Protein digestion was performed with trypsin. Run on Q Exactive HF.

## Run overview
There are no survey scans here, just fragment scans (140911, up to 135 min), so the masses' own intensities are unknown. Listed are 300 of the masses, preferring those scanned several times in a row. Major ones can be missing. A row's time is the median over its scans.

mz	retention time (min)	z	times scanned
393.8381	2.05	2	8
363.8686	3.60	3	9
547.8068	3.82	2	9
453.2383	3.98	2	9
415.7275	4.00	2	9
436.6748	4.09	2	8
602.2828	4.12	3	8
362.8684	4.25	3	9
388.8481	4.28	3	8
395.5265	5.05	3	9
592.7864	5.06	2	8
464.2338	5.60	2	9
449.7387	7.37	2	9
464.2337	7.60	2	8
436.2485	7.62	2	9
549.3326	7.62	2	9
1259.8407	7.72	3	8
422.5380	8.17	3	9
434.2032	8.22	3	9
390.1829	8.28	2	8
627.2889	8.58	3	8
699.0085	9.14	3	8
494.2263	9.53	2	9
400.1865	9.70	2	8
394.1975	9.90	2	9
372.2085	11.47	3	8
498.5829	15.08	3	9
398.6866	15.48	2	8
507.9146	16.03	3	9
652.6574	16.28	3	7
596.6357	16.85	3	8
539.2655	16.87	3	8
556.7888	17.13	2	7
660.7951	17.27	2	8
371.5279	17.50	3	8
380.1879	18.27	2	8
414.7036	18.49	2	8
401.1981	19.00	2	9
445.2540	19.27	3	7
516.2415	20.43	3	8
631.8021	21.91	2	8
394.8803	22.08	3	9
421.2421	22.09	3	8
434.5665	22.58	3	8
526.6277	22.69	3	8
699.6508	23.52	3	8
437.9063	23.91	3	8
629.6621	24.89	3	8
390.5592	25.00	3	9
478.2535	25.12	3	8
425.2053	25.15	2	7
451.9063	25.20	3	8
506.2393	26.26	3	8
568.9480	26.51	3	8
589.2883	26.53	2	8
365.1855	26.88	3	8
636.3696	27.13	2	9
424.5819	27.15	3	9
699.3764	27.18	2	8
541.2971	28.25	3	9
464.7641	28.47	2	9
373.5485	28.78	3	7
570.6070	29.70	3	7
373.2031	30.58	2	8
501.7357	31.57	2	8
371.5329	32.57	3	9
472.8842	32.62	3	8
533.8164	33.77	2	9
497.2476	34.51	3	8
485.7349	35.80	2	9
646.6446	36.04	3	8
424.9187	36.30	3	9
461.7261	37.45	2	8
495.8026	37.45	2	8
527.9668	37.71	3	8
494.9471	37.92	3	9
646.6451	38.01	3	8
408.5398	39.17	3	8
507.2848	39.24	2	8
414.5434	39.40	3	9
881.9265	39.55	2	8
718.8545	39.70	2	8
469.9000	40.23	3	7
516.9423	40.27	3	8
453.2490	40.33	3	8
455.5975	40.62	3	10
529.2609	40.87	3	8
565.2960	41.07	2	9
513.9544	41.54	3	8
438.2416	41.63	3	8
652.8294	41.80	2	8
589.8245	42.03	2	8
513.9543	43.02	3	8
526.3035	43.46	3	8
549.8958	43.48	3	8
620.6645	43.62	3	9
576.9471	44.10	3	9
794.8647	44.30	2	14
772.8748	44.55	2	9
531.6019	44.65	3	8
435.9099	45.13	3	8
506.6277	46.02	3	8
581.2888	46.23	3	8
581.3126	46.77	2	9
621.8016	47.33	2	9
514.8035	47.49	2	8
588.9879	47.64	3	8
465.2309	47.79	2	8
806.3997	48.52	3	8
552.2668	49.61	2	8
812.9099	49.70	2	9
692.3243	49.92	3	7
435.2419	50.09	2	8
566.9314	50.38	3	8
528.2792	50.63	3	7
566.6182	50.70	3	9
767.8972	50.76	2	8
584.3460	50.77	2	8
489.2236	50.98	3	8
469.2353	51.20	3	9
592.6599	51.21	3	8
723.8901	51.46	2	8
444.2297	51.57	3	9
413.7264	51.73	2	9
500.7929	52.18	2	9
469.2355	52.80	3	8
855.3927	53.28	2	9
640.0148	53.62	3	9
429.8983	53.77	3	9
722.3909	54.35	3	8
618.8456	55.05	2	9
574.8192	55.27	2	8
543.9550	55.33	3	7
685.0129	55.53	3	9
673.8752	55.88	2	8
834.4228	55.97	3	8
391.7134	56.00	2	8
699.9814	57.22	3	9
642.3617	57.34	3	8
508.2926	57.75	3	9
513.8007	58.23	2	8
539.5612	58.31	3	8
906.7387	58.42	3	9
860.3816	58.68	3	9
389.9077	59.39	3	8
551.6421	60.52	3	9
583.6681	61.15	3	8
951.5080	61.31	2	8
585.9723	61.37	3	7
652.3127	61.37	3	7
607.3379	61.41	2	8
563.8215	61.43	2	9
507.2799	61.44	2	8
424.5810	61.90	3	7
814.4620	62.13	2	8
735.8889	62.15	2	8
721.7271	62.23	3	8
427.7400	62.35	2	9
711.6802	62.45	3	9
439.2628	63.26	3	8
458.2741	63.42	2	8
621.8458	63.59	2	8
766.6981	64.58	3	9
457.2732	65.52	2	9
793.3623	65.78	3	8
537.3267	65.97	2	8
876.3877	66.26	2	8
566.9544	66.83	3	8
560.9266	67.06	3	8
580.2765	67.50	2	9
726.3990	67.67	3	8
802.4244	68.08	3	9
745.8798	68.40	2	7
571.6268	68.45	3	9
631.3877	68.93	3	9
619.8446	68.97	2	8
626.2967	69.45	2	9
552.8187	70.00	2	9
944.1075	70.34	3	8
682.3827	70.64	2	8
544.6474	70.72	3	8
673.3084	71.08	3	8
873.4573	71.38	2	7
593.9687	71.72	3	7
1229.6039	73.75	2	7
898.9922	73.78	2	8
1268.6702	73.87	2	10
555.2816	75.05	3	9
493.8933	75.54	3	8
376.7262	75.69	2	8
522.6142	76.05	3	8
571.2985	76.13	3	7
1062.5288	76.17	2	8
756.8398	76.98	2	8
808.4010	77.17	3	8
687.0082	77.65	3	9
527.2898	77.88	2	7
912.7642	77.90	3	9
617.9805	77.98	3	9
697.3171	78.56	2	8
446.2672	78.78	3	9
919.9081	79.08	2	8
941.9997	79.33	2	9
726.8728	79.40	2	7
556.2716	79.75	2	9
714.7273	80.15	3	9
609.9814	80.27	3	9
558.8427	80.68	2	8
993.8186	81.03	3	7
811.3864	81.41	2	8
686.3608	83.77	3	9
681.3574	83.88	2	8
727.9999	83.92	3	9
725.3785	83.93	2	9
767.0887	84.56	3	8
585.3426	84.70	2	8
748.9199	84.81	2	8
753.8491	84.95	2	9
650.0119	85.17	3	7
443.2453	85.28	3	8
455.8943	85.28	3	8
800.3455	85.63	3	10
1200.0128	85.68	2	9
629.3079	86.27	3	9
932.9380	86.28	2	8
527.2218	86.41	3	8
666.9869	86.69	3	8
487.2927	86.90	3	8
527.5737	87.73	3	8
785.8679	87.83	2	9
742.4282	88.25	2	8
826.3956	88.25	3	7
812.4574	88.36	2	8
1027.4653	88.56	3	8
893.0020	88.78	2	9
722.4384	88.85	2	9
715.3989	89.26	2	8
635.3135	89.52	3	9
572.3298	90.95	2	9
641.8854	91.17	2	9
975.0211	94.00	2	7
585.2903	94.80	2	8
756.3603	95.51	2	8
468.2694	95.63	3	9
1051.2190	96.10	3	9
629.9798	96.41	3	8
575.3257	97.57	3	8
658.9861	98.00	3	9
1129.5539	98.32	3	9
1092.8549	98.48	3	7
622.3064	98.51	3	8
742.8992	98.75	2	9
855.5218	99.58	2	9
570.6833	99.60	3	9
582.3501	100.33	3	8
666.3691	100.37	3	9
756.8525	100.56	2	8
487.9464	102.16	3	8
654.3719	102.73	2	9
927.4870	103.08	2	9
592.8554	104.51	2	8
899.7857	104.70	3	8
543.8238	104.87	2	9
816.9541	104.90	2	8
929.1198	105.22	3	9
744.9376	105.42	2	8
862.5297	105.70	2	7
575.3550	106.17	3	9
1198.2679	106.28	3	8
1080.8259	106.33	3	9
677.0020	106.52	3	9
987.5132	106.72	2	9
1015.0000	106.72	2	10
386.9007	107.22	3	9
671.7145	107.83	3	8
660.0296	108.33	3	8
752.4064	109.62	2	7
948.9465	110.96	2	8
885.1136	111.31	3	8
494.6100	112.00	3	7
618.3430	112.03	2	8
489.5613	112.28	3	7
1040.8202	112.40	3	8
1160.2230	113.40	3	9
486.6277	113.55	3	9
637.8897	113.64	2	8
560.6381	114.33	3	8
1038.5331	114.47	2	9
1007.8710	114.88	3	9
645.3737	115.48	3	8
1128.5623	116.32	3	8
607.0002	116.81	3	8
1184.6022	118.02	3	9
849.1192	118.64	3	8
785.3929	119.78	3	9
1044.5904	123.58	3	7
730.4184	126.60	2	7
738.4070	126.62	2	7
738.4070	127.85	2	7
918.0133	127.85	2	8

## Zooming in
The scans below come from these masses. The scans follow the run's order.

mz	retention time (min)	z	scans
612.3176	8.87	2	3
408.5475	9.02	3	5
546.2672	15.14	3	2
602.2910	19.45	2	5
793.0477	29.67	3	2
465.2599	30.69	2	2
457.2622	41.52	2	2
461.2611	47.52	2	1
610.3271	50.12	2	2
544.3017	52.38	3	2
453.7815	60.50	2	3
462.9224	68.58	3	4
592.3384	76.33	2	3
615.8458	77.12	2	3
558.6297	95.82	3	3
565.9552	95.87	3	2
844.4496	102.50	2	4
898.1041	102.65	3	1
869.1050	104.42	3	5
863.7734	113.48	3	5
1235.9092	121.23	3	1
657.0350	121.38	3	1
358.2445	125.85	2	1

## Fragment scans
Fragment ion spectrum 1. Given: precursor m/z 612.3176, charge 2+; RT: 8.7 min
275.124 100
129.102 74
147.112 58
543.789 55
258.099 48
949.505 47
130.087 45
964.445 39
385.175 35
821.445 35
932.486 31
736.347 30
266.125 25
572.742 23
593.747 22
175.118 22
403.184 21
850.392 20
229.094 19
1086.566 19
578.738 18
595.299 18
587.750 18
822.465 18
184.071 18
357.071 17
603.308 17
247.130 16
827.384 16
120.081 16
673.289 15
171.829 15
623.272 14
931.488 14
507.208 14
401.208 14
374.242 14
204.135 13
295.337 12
Matched peaks: [(147.112, "y_1"), (374.242, "y_3"), (821.445, "y_7"), (949.505, "y_8"), (1086.566, "y_9"), (543.789, "y_9²⁺"), (275.124, "b_2"), (403.184, "b_3"), (623.272, "b_5"), (736.347, "b_6"), (850.392, "b_7"), (964.445, "b_8"), (129.102, "y_1-H2O"), (130.087, "y_1-NH3"), (932.486, "y_8-NH3"), (385.175, "b_3-H2O"), (247.130, "a_2"), (603.308, "precursor-H2O²⁺"), (229.094, "int NN"), (266.125, "int HQ")]
Proposed sequence: HHQGYINNLK (prob. 0.99)

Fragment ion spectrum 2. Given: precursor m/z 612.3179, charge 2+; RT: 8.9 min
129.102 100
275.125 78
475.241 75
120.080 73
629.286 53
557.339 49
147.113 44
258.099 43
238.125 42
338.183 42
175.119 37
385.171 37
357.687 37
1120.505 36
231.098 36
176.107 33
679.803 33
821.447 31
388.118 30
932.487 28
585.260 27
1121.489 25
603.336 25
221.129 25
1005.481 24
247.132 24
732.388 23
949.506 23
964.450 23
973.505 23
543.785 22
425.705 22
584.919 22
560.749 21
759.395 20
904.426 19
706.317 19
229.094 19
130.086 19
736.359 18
Same precursor as scan 1 and at about the same time. The peaks in common include that scan's b_2, b_6, b_8, y_1, y_7, y_8 and y_9²⁺.
Matched peaks: [(147.113, "y_1"), (821.447, "y_7"), (949.506, "y_8"), (543.785, "y_9²⁺"), (275.125, "b_2"), (736.359, "b_6"), (425.705, "b_7²⁺"), (964.450, "b_8"), (129.102, "y_1-H2O"), (130.086, "y_1-NH3"), (932.487, "y_8-NH3"), (385.171, "b_3-H2O"), (247.132, "a_2")]
Proposed sequence: HHQGYINNLK (prob. 0.99)

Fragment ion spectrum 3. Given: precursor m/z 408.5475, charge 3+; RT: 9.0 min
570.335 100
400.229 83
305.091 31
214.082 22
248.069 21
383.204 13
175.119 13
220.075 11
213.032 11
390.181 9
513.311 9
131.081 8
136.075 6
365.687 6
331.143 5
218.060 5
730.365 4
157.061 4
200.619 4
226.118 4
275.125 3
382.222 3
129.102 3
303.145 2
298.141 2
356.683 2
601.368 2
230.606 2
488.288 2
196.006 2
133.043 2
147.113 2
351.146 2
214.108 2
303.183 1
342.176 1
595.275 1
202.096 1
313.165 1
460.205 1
Matched peaks: [(147.113, "y_1"), (488.288, "y_4"), (601.368, "y_5"), (275.125, "b_2"), (202.096, "b_3²⁺"), (460.205, "b_4"), (230.606, "b_4²⁺"), (129.102, "y_1-H2O"), (136.075, "immonium Y")]
Proposed sequence: HHQGYINNLK (prob. 0.90)

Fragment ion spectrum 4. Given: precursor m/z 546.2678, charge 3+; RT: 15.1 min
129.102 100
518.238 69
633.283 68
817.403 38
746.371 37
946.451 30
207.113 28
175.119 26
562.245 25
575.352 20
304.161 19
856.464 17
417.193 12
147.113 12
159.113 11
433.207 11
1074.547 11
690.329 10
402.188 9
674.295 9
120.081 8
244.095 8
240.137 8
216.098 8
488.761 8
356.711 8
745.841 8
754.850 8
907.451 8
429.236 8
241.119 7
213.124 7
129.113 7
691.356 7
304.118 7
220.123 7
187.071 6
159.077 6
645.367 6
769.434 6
Matched peaks: [(175.119, "y_1"), (304.161, "y_2"), (433.207, "y_3"), (562.245, "y_4"), (633.283, "y_5"), (746.371, "y_6"), (817.403, "y_7"), (946.451, "y_8"), (1074.547, "y_9"), (690.329, "y_12²⁺"), (754.850, "y_13²⁺"), (691.356, "b_6"), (745.841, "y_13-H2O²⁺"), (240.137, "b_2-H2O"), (241.119, "b_2-NH3"), (402.188, "b_7-NH3²⁺"), (129.113, "immonium R")]
Proposed sequence: KESSMKEALAEEER (prob. 0.99)

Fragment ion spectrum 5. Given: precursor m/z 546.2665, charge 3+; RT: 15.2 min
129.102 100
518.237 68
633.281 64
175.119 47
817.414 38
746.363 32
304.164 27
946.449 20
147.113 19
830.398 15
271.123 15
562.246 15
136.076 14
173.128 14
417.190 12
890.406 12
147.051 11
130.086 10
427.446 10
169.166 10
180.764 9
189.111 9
The same precursor as scan 4 and at about the same time. The peaks in common include scan 4's y_1, y_2, y_4, y_5, y_6, y_7 and y_8.
Matched peaks: [(175.119, "y_1"), (304.164, "y_2"), (562.246, "y_4"), (633.281, "y_5"), (746.363, "y_6"), (817.414, "y_7"), (946.449, "y_8")]
Proposed sequence: KESSMKEALAEEER (prob. 0.99)

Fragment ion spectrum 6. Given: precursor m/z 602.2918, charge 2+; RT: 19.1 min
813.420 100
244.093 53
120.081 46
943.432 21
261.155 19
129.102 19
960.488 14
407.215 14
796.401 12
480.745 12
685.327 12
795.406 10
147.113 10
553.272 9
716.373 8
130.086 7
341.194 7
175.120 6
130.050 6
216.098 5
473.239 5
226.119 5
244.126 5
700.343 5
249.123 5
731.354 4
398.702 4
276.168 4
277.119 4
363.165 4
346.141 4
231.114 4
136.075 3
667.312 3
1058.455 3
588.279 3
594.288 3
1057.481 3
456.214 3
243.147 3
Matched peaks: [(147.113, "y_1"), (261.155, "y_2"), (473.239, "y_4"), (716.373, "y_6"), (813.420, "y_7"), (407.215, "y_7²⁺"), (960.488, "y_8"), (480.745, "y_8²⁺"), (244.093, "b_3"), (731.354, "b_7"), (943.432, "b_9"), (1057.481, "b_10"), (129.102, "y_1-H2O"), (130.086, "y_1-NH3"), (243.147, "y_2-H2O"), (244.126, "y_2-NH3"), (456.214, "y_4-NH3"), (795.406, "y_7-H2O"), (796.401, "y_7-NH3"), (398.702, "y_7-NH3²⁺"), (216.098, "a_3"), (249.123, "int EF-CO"), (277.119, "int EF"), (341.194, "int PSR"), (553.272, "int PSRPD"), (120.081, "immonium F")]
Proposed sequence: GGEFPSRPDNK (prob. 0.99)

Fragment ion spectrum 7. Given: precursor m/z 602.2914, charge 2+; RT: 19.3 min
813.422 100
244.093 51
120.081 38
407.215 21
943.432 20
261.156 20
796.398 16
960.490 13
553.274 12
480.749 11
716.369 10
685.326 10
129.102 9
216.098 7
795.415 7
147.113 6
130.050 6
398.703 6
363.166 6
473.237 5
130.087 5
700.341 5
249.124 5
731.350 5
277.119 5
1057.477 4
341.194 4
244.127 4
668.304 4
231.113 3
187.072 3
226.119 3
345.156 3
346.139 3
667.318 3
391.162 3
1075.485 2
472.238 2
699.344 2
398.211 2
The same precursor as scan 6 and at about the same time. Shared peaks include scan 6's y_1, y_2, y_4, y_6, y_7, y_7²⁺, y_8 and y_8²⁺.
Matched peaks: [(147.113, "y_1"), (261.156, "y_2"), (473.237, "y_4"), (716.369, "y_6"), (813.422, "y_7"), (407.215, "y_7²⁺"), (960.490, "y_8"), (480.749, "y_8²⁺"), (244.093, "b_3"), (391.162, "b_4"), (731.350, "b_7"), (943.432, "b_9"), (1057.477, "b_10"), (129.102, "y_1-H2O"), (130.087, "y_1-NH3"), (244.127, "y_2-NH3"), (699.344, "y_6-NH3"), (795.415, "y_7-H2O"), (796.398, "y_7-NH3"), (398.211, "y_7-H2O²⁺"), (398.703, "y_7-NH3²⁺"), (472.238, "y_8-NH3²⁺"), (216.098, "a_3"), (363.166, "a_4"), (187.072, "int GE"), (249.124, "int EF-CO"), (277.119, "int EF"), (341.194, "int PSR"), (553.274, "int PSRPD"), (667.318, "int PSRPDN"), (120.081, "immonium F")]
Proposed sequence: GGEFPSRPDNK (prob. 0.99)

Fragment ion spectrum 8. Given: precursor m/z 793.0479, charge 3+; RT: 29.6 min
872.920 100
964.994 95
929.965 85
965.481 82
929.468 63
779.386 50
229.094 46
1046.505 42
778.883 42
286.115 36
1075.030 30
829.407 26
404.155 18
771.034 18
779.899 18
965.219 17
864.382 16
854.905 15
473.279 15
Matched peaks: [(473.279, "y_5"), (778.883, "y_14²⁺"), (829.407, "y_15²⁺"), (872.920, "y_16²⁺"), (929.468, "y_17²⁺"), (964.994, "y_18²⁺"), (1046.505, "y_19²⁺"), (1075.030, "y_20²⁺"), (229.094, "b_2"), (286.115, "b_3"), (779.386, "y_14²⁺ M+1"), (929.965, "y_17²⁺ M+1")]
Proposed sequence: NNGYAISTPTHEQYRGDGVAAR (prob. 0.90)

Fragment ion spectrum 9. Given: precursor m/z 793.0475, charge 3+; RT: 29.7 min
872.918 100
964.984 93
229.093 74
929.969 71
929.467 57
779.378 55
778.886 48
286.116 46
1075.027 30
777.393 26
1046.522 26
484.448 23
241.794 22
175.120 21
The same precursor as scan 8 and at about the same time. Shared peaks include that scan's b_2, b_3, y_14²⁺, y_16²⁺, y_17²⁺, y_18²⁺, y_19²⁺ and y_20²⁺.
Matched peaks: [(175.120, "y_1"), (778.886, "y_14²⁺"), (872.918, "y_16²⁺"), (929.467, "y_17²⁺"), (964.984, "y_18²⁺"), (1046.522, "y_19²⁺"), (1075.027, "y_20²⁺"), (229.093, "b_2"), (286.116, "b_3"), (929.969, "y_17²⁺ M+1")]
Proposed sequence: NNGYAISTPTHEQYRGDGVAAR (prob. 0.90)

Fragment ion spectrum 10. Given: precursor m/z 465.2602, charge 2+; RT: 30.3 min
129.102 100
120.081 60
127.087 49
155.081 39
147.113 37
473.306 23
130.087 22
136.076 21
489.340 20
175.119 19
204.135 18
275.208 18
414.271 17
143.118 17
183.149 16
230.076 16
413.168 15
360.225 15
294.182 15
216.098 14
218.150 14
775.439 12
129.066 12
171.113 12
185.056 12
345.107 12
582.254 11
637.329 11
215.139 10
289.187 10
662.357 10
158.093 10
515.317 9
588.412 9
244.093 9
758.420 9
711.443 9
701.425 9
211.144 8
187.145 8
Matched peaks: [(147.113, "y_1"), (204.135, "y_2"), (414.271, "y_4"), (515.317, "y_5"), (662.357, "y_6"), (775.439, "y_7"), (155.081, "b_2"), (129.102, "y_1-H2O"), (130.087, "y_1-NH3"), (711.443, "y_7-CH4SO"), (758.420, "y_7-NH3"), (127.087, "a_2")]
Proposed sequence: GPLM[Oxidation]TPIGK (prob. 0.99)

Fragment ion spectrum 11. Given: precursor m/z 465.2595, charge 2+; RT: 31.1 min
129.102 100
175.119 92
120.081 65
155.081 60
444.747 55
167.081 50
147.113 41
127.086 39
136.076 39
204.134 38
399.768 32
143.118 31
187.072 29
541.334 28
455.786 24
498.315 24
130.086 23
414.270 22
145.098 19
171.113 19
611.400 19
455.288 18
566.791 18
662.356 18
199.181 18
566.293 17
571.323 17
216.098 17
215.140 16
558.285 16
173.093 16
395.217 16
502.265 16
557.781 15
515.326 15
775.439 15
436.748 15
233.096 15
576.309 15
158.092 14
The same precursor as scan 10. The peaks in common include scan 10's b_2, y_1, y_2, y_4, y_6 and y_7.
Matched peaks: [(147.113, "y_1"), (204.134, "y_2"), (414.270, "y_4"), (662.356, "y_6"), (775.439, "y_7"), (436.748, "y_8²⁺"), (155.081, "b_2"), (129.102, "y_1-H2O"), (130.086, "y_1-NH3"), (127.086, "a_2")]
Proposed sequence: GPLM[Oxidation]TPIGK (prob. 0.99)

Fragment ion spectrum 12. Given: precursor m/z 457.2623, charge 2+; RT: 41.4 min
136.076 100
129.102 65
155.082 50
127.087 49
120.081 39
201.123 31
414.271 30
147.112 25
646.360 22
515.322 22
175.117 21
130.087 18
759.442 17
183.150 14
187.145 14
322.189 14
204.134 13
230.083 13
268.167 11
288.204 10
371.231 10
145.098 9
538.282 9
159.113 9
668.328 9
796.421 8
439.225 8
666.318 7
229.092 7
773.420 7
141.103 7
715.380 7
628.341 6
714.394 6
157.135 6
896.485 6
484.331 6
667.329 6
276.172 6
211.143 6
Against scan 11, the neutral mass is about 15.99 Da lighter. Recurring here: scan 11's b_2, y_1, y_2 and y_4. Shifted by that mass: scan 11's y_6 to 646.360, y_7 to 759.442.
Matched peaks: [(147.112, "y_1"), (204.134, "y_2"), (414.271, "y_4"), (515.322, "y_5"), (646.360, "y_6"), (759.442, "y_7"), (155.082, "b_2"), (268.167, "b_3"), (129.102, "y_1-H2O"), (130.087, "y_1-NH3"), (628.341, "y_6-H2O"), (127.087, "a_2")]
Proposed sequence: GPLMTPIGK (prob. 0.99)

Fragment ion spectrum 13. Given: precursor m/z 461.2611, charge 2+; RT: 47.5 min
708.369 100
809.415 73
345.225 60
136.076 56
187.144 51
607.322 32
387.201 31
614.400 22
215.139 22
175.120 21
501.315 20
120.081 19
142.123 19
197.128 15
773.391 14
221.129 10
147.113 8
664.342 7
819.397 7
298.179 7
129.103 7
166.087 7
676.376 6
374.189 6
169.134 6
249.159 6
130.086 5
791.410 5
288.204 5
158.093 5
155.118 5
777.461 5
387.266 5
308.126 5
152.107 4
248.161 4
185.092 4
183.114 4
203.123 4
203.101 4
Matched peaks: [(175.120, "y_1"), (288.204, "y_2"), (387.266, "y_3"), (501.315, "y_4"), (614.400, "y_5"), (777.461, "y_6"), (308.126, "b_3"), (158.093, "y_1-NH3"), (136.076, "immonium Y")]
Proposed sequence: SGYINVLR (prob. 0.98)

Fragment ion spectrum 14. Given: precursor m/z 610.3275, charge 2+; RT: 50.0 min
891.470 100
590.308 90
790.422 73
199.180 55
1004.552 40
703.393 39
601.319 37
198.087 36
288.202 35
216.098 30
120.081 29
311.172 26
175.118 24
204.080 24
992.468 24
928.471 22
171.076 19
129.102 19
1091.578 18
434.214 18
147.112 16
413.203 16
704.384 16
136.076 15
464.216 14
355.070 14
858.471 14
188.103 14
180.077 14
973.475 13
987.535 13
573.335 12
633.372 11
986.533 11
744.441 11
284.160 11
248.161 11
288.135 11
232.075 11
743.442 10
Matched peaks: [(175.118, "y_1"), (434.214, "y_3"), (590.308, "y_5"), (703.393, "y_6"), (790.422, "y_7"), (891.470, "y_8"), (1004.552, "y_9"), (1091.578, "y_10"), (216.098, "b_2"), (986.533, "y_9-H2O"), (987.535, "y_9-NH3"), (198.087, "b_2-H2O"), (311.172, "b_3-H2O"), (413.203, "b_4-NH3"), (188.103, "a_2"), (601.319, "precursor-H2O²⁺")]
Proposed sequence: QSITSLGVVC[Carbamidomethyl]R (prob. 0.99)

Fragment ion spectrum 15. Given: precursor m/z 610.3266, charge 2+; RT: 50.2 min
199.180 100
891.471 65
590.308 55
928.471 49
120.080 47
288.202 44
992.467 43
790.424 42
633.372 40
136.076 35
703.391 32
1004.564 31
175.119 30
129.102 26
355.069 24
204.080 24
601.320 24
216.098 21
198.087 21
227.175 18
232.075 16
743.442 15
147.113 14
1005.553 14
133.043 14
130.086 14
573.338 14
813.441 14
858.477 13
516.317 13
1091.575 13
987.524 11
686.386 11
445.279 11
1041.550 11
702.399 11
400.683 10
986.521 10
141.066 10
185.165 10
Same precursor as scan 14 and at about the same time. Shared peaks include scan 14's b_2, y_1, y_5, y_6, y_7, y_8 and y_9.
Matched peaks: [(175.119, "y_1"), (590.308, "y_5"), (703.391, "y_6"), (790.424, "y_7"), (891.471, "y_8"), (1004.564, "y_9"), (216.098, "b_2"), (987.524, "y_9-NH3"), (198.087, "b_2-H2O"), (601.320, "precursor-H2O²⁺"), (133.043, "immonium C(cam)")]
Proposed sequence: QSITSLGVVC[Carbamidomethyl]R (prob. 0.99)

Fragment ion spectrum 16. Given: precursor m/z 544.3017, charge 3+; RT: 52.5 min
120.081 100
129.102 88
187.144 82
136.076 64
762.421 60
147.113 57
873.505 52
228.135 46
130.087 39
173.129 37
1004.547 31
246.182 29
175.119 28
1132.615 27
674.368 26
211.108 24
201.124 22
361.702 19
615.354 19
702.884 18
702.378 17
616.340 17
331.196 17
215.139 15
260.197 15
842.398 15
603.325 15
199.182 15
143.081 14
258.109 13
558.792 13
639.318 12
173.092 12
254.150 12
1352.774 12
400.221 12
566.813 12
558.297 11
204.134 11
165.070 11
Matched peaks: [(147.113, "y_1"), (331.196, "y_3"), (615.354, "y_6"), (762.421, "y_7"), (1004.547, "y_9"), (1132.615, "y_10"), (566.813, "y_10²⁺"), (616.340, "y_11²⁺"), (702.378, "y_13²⁺"), (228.135, "b_2"), (400.221, "b_4"), (129.102, "y_1-H2O"), (130.087, "y_1-NH3"), (558.297, "y_10-NH3²⁺"), (211.108, "b_2-NH3"), (173.092, "int AT"), (173.129, "int TV-CO"), (201.124, "int TV"), (258.109, "int QE"), (120.081, "immonium F"), (702.884, "y_13²⁺ M+1")]
Proposed sequence: VQATVQEIFGRAPSK (prob. 0.99)

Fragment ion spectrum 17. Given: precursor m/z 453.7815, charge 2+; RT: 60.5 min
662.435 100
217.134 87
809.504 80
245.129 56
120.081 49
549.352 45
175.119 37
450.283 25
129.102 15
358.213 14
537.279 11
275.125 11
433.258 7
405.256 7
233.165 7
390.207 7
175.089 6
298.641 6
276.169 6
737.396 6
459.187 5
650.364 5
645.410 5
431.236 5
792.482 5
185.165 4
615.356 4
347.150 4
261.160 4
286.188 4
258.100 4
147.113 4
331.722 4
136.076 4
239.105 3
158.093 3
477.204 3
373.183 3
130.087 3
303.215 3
Matched peaks: [(175.119, "y_1"), (303.215, "y_2"), (450.283, "y_3"), (549.352, "y_4"), (662.435, "y_5"), (331.722, "y_5²⁺"), (809.504, "y_6"), (405.256, "y_6²⁺"), (245.129, "b_2"), (358.213, "b_3"), (158.093, "y_1-NH3"), (286.188, "y_2-NH3"), (433.258, "y_3-NH3"), (645.410, "y_5-NH3"), (792.482, "y_6-NH3"), (217.134, "a_2"), (233.165, "int FL-CO"), (261.160, "int FL"), (276.169, "int FK"), (120.081, "immonium F")]
Proposed sequence: PFLVFKR (prob. 0.99)

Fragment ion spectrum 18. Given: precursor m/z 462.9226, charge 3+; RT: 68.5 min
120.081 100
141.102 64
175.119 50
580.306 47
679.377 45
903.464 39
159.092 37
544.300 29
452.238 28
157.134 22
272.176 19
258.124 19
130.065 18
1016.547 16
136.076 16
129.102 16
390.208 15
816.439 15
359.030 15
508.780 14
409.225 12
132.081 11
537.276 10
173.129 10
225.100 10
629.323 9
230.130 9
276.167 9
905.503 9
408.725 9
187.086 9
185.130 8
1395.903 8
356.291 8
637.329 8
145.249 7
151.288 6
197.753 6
Matched peaks: [(175.119, "y_1"), (580.306, "y_4"), (679.377, "y_5"), (816.439, "y_6"), (408.725, "y_6²⁺"), (903.464, "y_7"), (452.238, "y_7²⁺"), (1016.547, "y_8"), (508.780, "y_8²⁺"), (544.300, "y_9²⁺"), (637.329, "y_10²⁺"), (272.176, "a_2"), (157.134, "int AL-CO"), (185.130, "int AL"), (225.100, "int SH"), (230.130, "int WA-CO"), (258.124, "int WA"), (136.076, "immonium Y"), (159.092, "immonium W")]
Proposed sequence: IWALSHVYIER (prob. 0.99)

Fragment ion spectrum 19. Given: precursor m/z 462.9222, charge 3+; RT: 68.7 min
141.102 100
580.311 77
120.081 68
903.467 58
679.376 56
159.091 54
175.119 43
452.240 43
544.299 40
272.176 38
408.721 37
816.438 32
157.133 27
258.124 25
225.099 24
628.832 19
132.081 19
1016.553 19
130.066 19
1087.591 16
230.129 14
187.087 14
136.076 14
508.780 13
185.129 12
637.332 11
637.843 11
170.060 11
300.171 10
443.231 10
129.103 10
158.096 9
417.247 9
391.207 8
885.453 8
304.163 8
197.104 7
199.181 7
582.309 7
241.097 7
The same precursor as scan 18 and at about the same time. The peaks in common include that scan's y_6, y_6²⁺, y_7, y_7²⁺, y_8, y_8²⁺, y_9²⁺ and y_10²⁺.
Matched peaks: [(175.119, "y_1"), (304.163, "y_2"), (417.247, "y_3"), (580.311, "y_4"), (679.376, "y_5"), (816.438, "y_6"), (408.721, "y_6²⁺"), (903.467, "y_7"), (452.240, "y_7²⁺"), (1016.553, "y_8"), (508.780, "y_8²⁺"), (1087.591, "y_9"), (544.299, "y_9²⁺"), (637.332, "y_10²⁺"), (300.171, "b_2"), (158.096, "y_1-NH3"), (885.453, "y_7-H2O"), (443.231, "y_7-H2O²⁺"), (628.832, "y_10-NH3²⁺"), (272.176, "a_2"), (157.133, "int AL-CO"), (185.129, "int AL"), (197.104, "int SH-CO"), (225.099, "int SH"), (230.129, "int WA-CO"), (258.124, "int WA"), (136.076, "immonium Y"), (159.091, "immonium W")]
Proposed sequence: IWALSHVYIER (prob. 0.99)

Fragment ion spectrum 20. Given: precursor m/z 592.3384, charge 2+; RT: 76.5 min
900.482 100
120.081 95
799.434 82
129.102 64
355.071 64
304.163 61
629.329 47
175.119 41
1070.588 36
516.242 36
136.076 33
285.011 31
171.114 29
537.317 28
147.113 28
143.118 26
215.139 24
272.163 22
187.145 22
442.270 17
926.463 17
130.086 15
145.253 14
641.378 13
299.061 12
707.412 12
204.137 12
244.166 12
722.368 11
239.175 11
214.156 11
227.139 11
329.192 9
Matched peaks: [(175.119, "y_1"), (516.242, "y_4"), (629.329, "y_5"), (799.434, "y_7"), (900.482, "y_8"), (1070.588, "y_10"), (171.114, "b_2"), (442.270, "b_5"), (143.118, "a_2"), (272.163, "int GIT")]
Proposed sequence: IGITGILPEDR (prob. 0.99)

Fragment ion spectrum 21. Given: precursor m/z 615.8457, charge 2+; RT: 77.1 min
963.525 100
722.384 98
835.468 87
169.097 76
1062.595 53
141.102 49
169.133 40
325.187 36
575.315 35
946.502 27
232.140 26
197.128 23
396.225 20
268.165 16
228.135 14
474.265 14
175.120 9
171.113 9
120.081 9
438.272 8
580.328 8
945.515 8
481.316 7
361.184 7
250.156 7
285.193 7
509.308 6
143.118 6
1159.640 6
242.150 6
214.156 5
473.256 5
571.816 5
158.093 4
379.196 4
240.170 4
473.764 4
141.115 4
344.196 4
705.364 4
Matched peaks: [(175.120, "y_1"), (232.140, "y_2"), (361.184, "y_3"), (474.265, "y_4"), (575.315, "y_5"), (722.384, "y_6"), (835.468, "y_7"), (963.525, "y_8"), (1062.595, "y_9"), (1159.640, "y_10"), (580.328, "y_10²⁺"), (169.097, "b_2"), (268.165, "b_3"), (396.225, "b_4"), (509.308, "b_5"), (158.093, "y_1-NH3"), (705.364, "y_6-NH3"), (945.515, "y_8-H2O"), (946.502, "y_8-NH3"), (571.816, "y_10-NH3²⁺"), (250.156, "b_3-H2O"), (379.196, "b_4-NH3"), (141.102, "a_2"), (240.170, "a_3"), (481.316, "a_5"), (169.133, "int PV-CO"), (197.128, "int PV"), (214.156, "int QL-CO"), (228.135, "int VQ"), (242.150, "int QL"), (325.187, "int PVQ"), (438.272, "int PVQL"), (120.081, "immonium F")]
Proposed sequence: APVQLFTLEGR (prob. 0.99)

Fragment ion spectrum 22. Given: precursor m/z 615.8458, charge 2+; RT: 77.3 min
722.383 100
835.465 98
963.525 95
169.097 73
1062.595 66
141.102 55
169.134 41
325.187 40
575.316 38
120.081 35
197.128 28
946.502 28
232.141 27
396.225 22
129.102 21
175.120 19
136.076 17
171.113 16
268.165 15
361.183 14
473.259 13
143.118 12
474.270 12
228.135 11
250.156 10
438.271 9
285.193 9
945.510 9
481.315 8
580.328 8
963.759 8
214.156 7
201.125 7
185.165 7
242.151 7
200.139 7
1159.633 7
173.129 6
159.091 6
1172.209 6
The same precursor as scan 21 and at about the same time. Recurring here: scan 21's y_3, y_4, y_5, y_6, y_7, y_8, y_9 and y_10²⁺.
Matched peaks: [(175.120, "y_1"), (232.141, "y_2"), (361.183, "y_3"), (474.270, "y_4"), (575.316, "y_5"), (722.383, "y_6"), (835.465, "y_7"), (963.525, "y_8"), (1062.595, "y_9"), (580.328, "y_10²⁺"), (169.097, "b_2"), (268.165, "b_3"), (396.225, "b_4"), (945.510, "y_8-H2O"), (946.502, "y_8-NH3"), (473.259, "y_8-H2O²⁺"), (250.156, "b_3-H2O"), (141.102, "a_2"), (169.134, "int PV-CO"), (197.128, "int PV"), (200.139, "int VQ-CO"), (214.156, "int QL-CO"), (228.135, "int VQ"), (242.151, "int QL"), (325.187, "int PVQ"), (438.271, "int PVQL"), (120.081, "immonium F")]
Proposed sequence: APVQLFTLEGR (prob. 0.99)

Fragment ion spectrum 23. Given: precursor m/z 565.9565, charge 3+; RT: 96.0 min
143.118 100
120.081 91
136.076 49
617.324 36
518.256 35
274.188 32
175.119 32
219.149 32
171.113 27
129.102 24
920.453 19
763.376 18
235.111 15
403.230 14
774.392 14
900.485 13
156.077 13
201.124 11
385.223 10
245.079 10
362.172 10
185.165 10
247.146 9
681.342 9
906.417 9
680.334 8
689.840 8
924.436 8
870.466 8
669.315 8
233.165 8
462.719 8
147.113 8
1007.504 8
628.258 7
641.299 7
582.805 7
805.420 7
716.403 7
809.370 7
Matched peaks: [(175.119, "y_1"), (274.188, "y_2"), (403.230, "y_3"), (518.256, "y_4"), (617.324, "y_5"), (900.485, "y_8"), (582.805, "y_10²⁺"), (689.840, "y_12²⁺"), (763.376, "y_13²⁺"), (171.113, "b_2"), (385.223, "y_3-H2O"), (143.118, "a_2"), (219.149, "int VF-CO"), (245.079, "int DE"), (247.146, "int VF"), (362.172, "int FVD"), (120.081, "immonium F")]
Proposed sequence: AVFVDLEPSVVDEVR plus a sodium ion in place of a proton (+21.982 Da), site not determined (prob. 0.90)

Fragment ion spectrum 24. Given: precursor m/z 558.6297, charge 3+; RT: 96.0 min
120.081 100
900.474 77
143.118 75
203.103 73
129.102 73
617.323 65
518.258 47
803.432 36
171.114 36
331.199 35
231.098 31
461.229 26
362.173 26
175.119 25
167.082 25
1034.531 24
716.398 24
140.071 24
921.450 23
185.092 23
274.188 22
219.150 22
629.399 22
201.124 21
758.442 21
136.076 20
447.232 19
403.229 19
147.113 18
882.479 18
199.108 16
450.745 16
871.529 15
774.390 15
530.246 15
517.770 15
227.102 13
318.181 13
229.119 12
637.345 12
Compared with scan 23, the neutral mass is about 21.98 Da lighter. Recurring here: that scan's b_2, y_1, y_2, y_3, y_4, y_5 and y_8.
Matched peaks: [(175.119, "y_1"), (274.188, "y_2"), (403.229, "y_3"), (518.258, "y_4"), (617.323, "y_5"), (716.398, "y_6"), (803.432, "y_7"), (900.474, "y_8"), (450.745, "y_8²⁺"), (171.114, "b_2"), (318.181, "b_3"), (774.390, "b_7"), (882.479, "y_8-H2O"), (143.118, "a_2"), (167.082, "int PS-H2O"), (185.092, "int PS"), (199.108, "int EP-CO"), (201.124, "int DL-CO"), (227.102, "int EP"), (229.119, "int DL"), (362.173, "int FVD"), (120.081, "immonium F")]
Proposed sequence: AVFVDLEPSVVDEVR (prob. 0.99)

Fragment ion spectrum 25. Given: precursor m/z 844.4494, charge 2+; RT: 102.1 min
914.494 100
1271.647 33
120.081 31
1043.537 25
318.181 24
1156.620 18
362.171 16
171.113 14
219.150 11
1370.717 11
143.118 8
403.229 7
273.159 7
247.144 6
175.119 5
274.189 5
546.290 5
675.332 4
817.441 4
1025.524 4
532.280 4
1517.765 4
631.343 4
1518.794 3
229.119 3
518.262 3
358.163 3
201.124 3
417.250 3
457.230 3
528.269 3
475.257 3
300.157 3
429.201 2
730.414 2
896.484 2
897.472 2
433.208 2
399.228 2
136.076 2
Matched peaks: nothing assigned
Proposed sequence: unassigned

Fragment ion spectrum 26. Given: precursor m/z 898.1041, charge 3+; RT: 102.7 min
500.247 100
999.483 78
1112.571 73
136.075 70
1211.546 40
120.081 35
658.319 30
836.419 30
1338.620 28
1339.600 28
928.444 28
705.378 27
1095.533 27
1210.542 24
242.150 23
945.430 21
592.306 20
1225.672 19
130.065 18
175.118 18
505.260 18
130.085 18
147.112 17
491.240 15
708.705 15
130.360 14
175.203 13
Matched peaks: [(147.112, "y_1"), (505.260, "y_5"), (705.378, "y_7"), (836.419, "y_8"), (1095.533, "y_10"), (1210.542, "y_11"), (1338.620, "y_13"), (658.319, "b_6"), (928.444, "b_9"), (999.483, "b_10"), (500.247, "b_10²⁺"), (1112.571, "b_11"), (1225.672, "b_12"), (130.085, "y_1-NH3"), (491.240, "b_10-H2O²⁺")]
Proposed sequence: RAEVSDVGNAILEGADC[Carbamidomethyl]VMLSGETAK (prob. 0.90)

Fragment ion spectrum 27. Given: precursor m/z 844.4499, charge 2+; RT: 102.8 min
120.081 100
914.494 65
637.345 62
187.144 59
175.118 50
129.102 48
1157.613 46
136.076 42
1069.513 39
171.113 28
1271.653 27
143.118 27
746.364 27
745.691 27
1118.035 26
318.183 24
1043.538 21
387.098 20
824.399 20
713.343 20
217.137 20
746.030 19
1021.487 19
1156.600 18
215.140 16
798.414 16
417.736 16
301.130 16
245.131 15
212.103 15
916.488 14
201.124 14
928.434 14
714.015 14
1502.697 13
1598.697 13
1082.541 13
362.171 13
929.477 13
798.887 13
Matched peaks: nothing assigned
Proposed sequence: no confident match

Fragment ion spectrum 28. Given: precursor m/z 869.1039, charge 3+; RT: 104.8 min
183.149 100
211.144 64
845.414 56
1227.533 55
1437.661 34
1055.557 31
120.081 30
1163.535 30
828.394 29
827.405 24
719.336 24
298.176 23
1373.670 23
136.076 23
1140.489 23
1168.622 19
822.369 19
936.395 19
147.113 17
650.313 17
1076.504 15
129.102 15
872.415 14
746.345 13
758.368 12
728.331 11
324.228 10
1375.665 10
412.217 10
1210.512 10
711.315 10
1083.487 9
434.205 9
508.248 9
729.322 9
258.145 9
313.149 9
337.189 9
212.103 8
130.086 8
Matched peaks: [(147.113, "y_1"), (650.313, "y_5"), (822.369, "y_7"), (936.395, "y_8"), (1083.487, "y_9"), (1140.489, "y_10"), (1227.533, "y_11"), (1437.661, "y_13"), (719.336, "y_13²⁺"), (434.205, "b_4"), (746.345, "b_7"), (845.414, "b_8"), (1055.557, "b_10"), (1168.622, "b_11"), (130.086, "y_1-NH3"), (258.145, "y_2-H2O"), (758.368, "y_7-CH4SO"), (1076.504, "y_10-CH4SO"), (1163.535, "y_11-CH4SO"), (1210.512, "y_11-NH3"), (1373.670, "y_13-CH4SO"), (728.331, "b_7-H2O"), (729.322, "b_7-NH3"), (827.405, "b_8-H2O"), (828.394, "b_8-NH3"), (129.102, "a_2"), (183.149, "int PI-CO"), (211.144, "int PI"), (212.103, "int NP"), (298.176, "int TVP"), (313.149, "int PNT"), (324.228, "int PII"), (412.217, "int PNTV"), (120.081, "immonium F"), (136.076, "immonium Y")]
Proposed sequence: VGYNPNTVPIIPISGFNGDNM[Oxidation]LEK (prob. 0.99)

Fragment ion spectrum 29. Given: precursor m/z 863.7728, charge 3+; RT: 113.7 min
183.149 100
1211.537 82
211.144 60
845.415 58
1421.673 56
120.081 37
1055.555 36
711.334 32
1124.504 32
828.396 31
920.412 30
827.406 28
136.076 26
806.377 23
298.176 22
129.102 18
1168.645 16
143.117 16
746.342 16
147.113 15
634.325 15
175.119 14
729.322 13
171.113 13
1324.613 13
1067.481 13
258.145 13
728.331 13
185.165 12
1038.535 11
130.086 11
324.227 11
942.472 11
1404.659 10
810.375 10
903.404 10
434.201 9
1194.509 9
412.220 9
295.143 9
Against scan 28, this peptide measures about 15.99 Da lighter. Recurring here: that scan's b_4, b_7, b_8, b_10, b_11 and y_1. Shifted by that mass: scan 28's y_5 to 634.325, y_7 to 806.377, y_8 to 920.412, y_9 to 1067.481, y_10 to 1124.504.
Matched peaks: [(147.113, "y_1"), (634.325, "y_5"), (806.377, "y_7"), (920.412, "y_8"), (1067.481, "y_9"), (1124.504, "y_10"), (1211.537, "y_11"), (1324.613, "y_12"), (1421.673, "y_13"), (711.334, "y_13²⁺"), (434.201, "b_4"), (746.342, "b_7"), (845.415, "b_8"), (942.472, "b_9"), (1055.555, "b_10"), (1168.645, "b_11"), (130.086, "y_1-NH3"), (258.145, "y_2-H2O"), (903.404, "y_8-NH3"), (1194.509, "y_11-NH3"), (1404.659, "y_13-NH3"), (728.331, "b_7-H2O"), (729.322, "b_7-NH3"), (827.406, "b_8-H2O"), (828.396, "b_8-NH3"), (1038.535, "b_10-NH3"), (129.102, "a_2"), (183.149, "int PI-CO"), (211.144, "int PI"), (298.176, "int TVP"), (324.227, "int PII"), (412.220, "int PNTV"), (120.081, "immonium F"), (136.076, "immonium Y")]
Proposed sequence: VGYNPNTVPIIPISGFNGDNMLEK (prob. 0.99)

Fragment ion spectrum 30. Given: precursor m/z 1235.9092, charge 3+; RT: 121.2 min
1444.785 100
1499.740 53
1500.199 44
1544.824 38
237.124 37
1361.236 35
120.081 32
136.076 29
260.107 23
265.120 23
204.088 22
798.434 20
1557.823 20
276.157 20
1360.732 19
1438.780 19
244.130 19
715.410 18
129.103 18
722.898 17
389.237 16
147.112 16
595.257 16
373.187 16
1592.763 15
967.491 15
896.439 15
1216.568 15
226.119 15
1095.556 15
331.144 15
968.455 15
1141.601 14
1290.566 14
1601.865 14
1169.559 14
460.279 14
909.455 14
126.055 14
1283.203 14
Matched peaks: [(147.112, "y_1"), (389.237, "y_3"), (460.279, "y_4"), (896.439, "y_7"), (967.491, "y_8"), (1095.556, "y_9"), (265.120, "b_2"), (129.103, "y_1-H2O"), (237.124, "a_2"), (120.081, "immonium F"), (136.076, "immonium Y")]
Proposed sequence: TYLQALPYFDRLDYVSMMC[Carbamidomethyl]NEQAYC[Carbamidomethyl]LAVE[Methyl]K (prob. 0.30); another sequence or form (prob. 0.70)

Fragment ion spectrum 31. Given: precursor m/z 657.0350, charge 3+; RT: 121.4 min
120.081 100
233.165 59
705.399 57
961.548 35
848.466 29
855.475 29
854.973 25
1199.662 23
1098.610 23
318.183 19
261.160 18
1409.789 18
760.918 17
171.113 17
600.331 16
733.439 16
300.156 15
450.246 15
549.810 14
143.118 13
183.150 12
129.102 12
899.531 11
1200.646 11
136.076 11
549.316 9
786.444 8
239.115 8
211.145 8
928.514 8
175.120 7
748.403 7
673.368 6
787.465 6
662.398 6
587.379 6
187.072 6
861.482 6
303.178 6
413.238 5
Matched peaks: nothing assigned
Proposed sequence: no confident match

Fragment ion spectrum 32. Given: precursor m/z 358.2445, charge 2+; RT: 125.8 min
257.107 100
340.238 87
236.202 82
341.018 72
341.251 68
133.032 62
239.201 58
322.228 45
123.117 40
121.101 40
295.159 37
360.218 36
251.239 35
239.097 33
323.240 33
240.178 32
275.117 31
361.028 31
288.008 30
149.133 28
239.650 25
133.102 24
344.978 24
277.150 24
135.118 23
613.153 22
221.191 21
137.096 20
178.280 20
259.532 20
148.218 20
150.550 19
Matched peaks: [(360.218, "y_4")]
Proposed sequence: VKKVGGK (prob. 0.40); another sequence or form (prob. 0.60)

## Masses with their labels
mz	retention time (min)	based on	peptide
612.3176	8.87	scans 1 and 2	HHQGYINNLK
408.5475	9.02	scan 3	HHQGYINNLK
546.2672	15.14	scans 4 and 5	KESSMKEALAEEER
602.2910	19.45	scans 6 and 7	GGEFPSRPDNK
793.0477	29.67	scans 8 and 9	NNGYAISTPTHEQYRGDGVAAR
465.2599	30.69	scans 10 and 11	GPLM[Oxidation]TPIGK
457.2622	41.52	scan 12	GPLMTPIGK
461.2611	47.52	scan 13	SGYINVLR
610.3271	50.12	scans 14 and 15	QSITSLGVVC[Carbamidomethyl]R
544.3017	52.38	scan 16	VQATVQEIFGRAPSK
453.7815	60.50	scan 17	PFLVFKR
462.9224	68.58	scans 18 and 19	IWALSHVYIER
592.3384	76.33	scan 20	IGITGILPEDR
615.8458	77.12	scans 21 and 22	APVQLFTLEGR
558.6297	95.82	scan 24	AVFVDLEPSVVDEVR
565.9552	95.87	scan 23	AVFVDLEPSVVDEVR + a sodium ion in place of a proton (+21.982 Da) (site open)
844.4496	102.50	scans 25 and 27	not assigned
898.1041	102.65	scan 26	RAEVSDVGNAILEGADC[Carbamidomethyl]VMLSGETAK
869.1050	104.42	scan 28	VGYNPNTVPIIPISGFNGDNM[Oxidation]LEK
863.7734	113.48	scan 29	VGYNPNTVPIIPISGFNGDNMLEK
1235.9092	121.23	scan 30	TYLQALPYFDRLDYVSMMC[Carbamidomethyl]NEQAYC[Carbamidomethyl]LAVE[Methyl]K (only a guess)
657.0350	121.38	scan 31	not assigned
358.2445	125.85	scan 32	VKKVGGK (only a guess)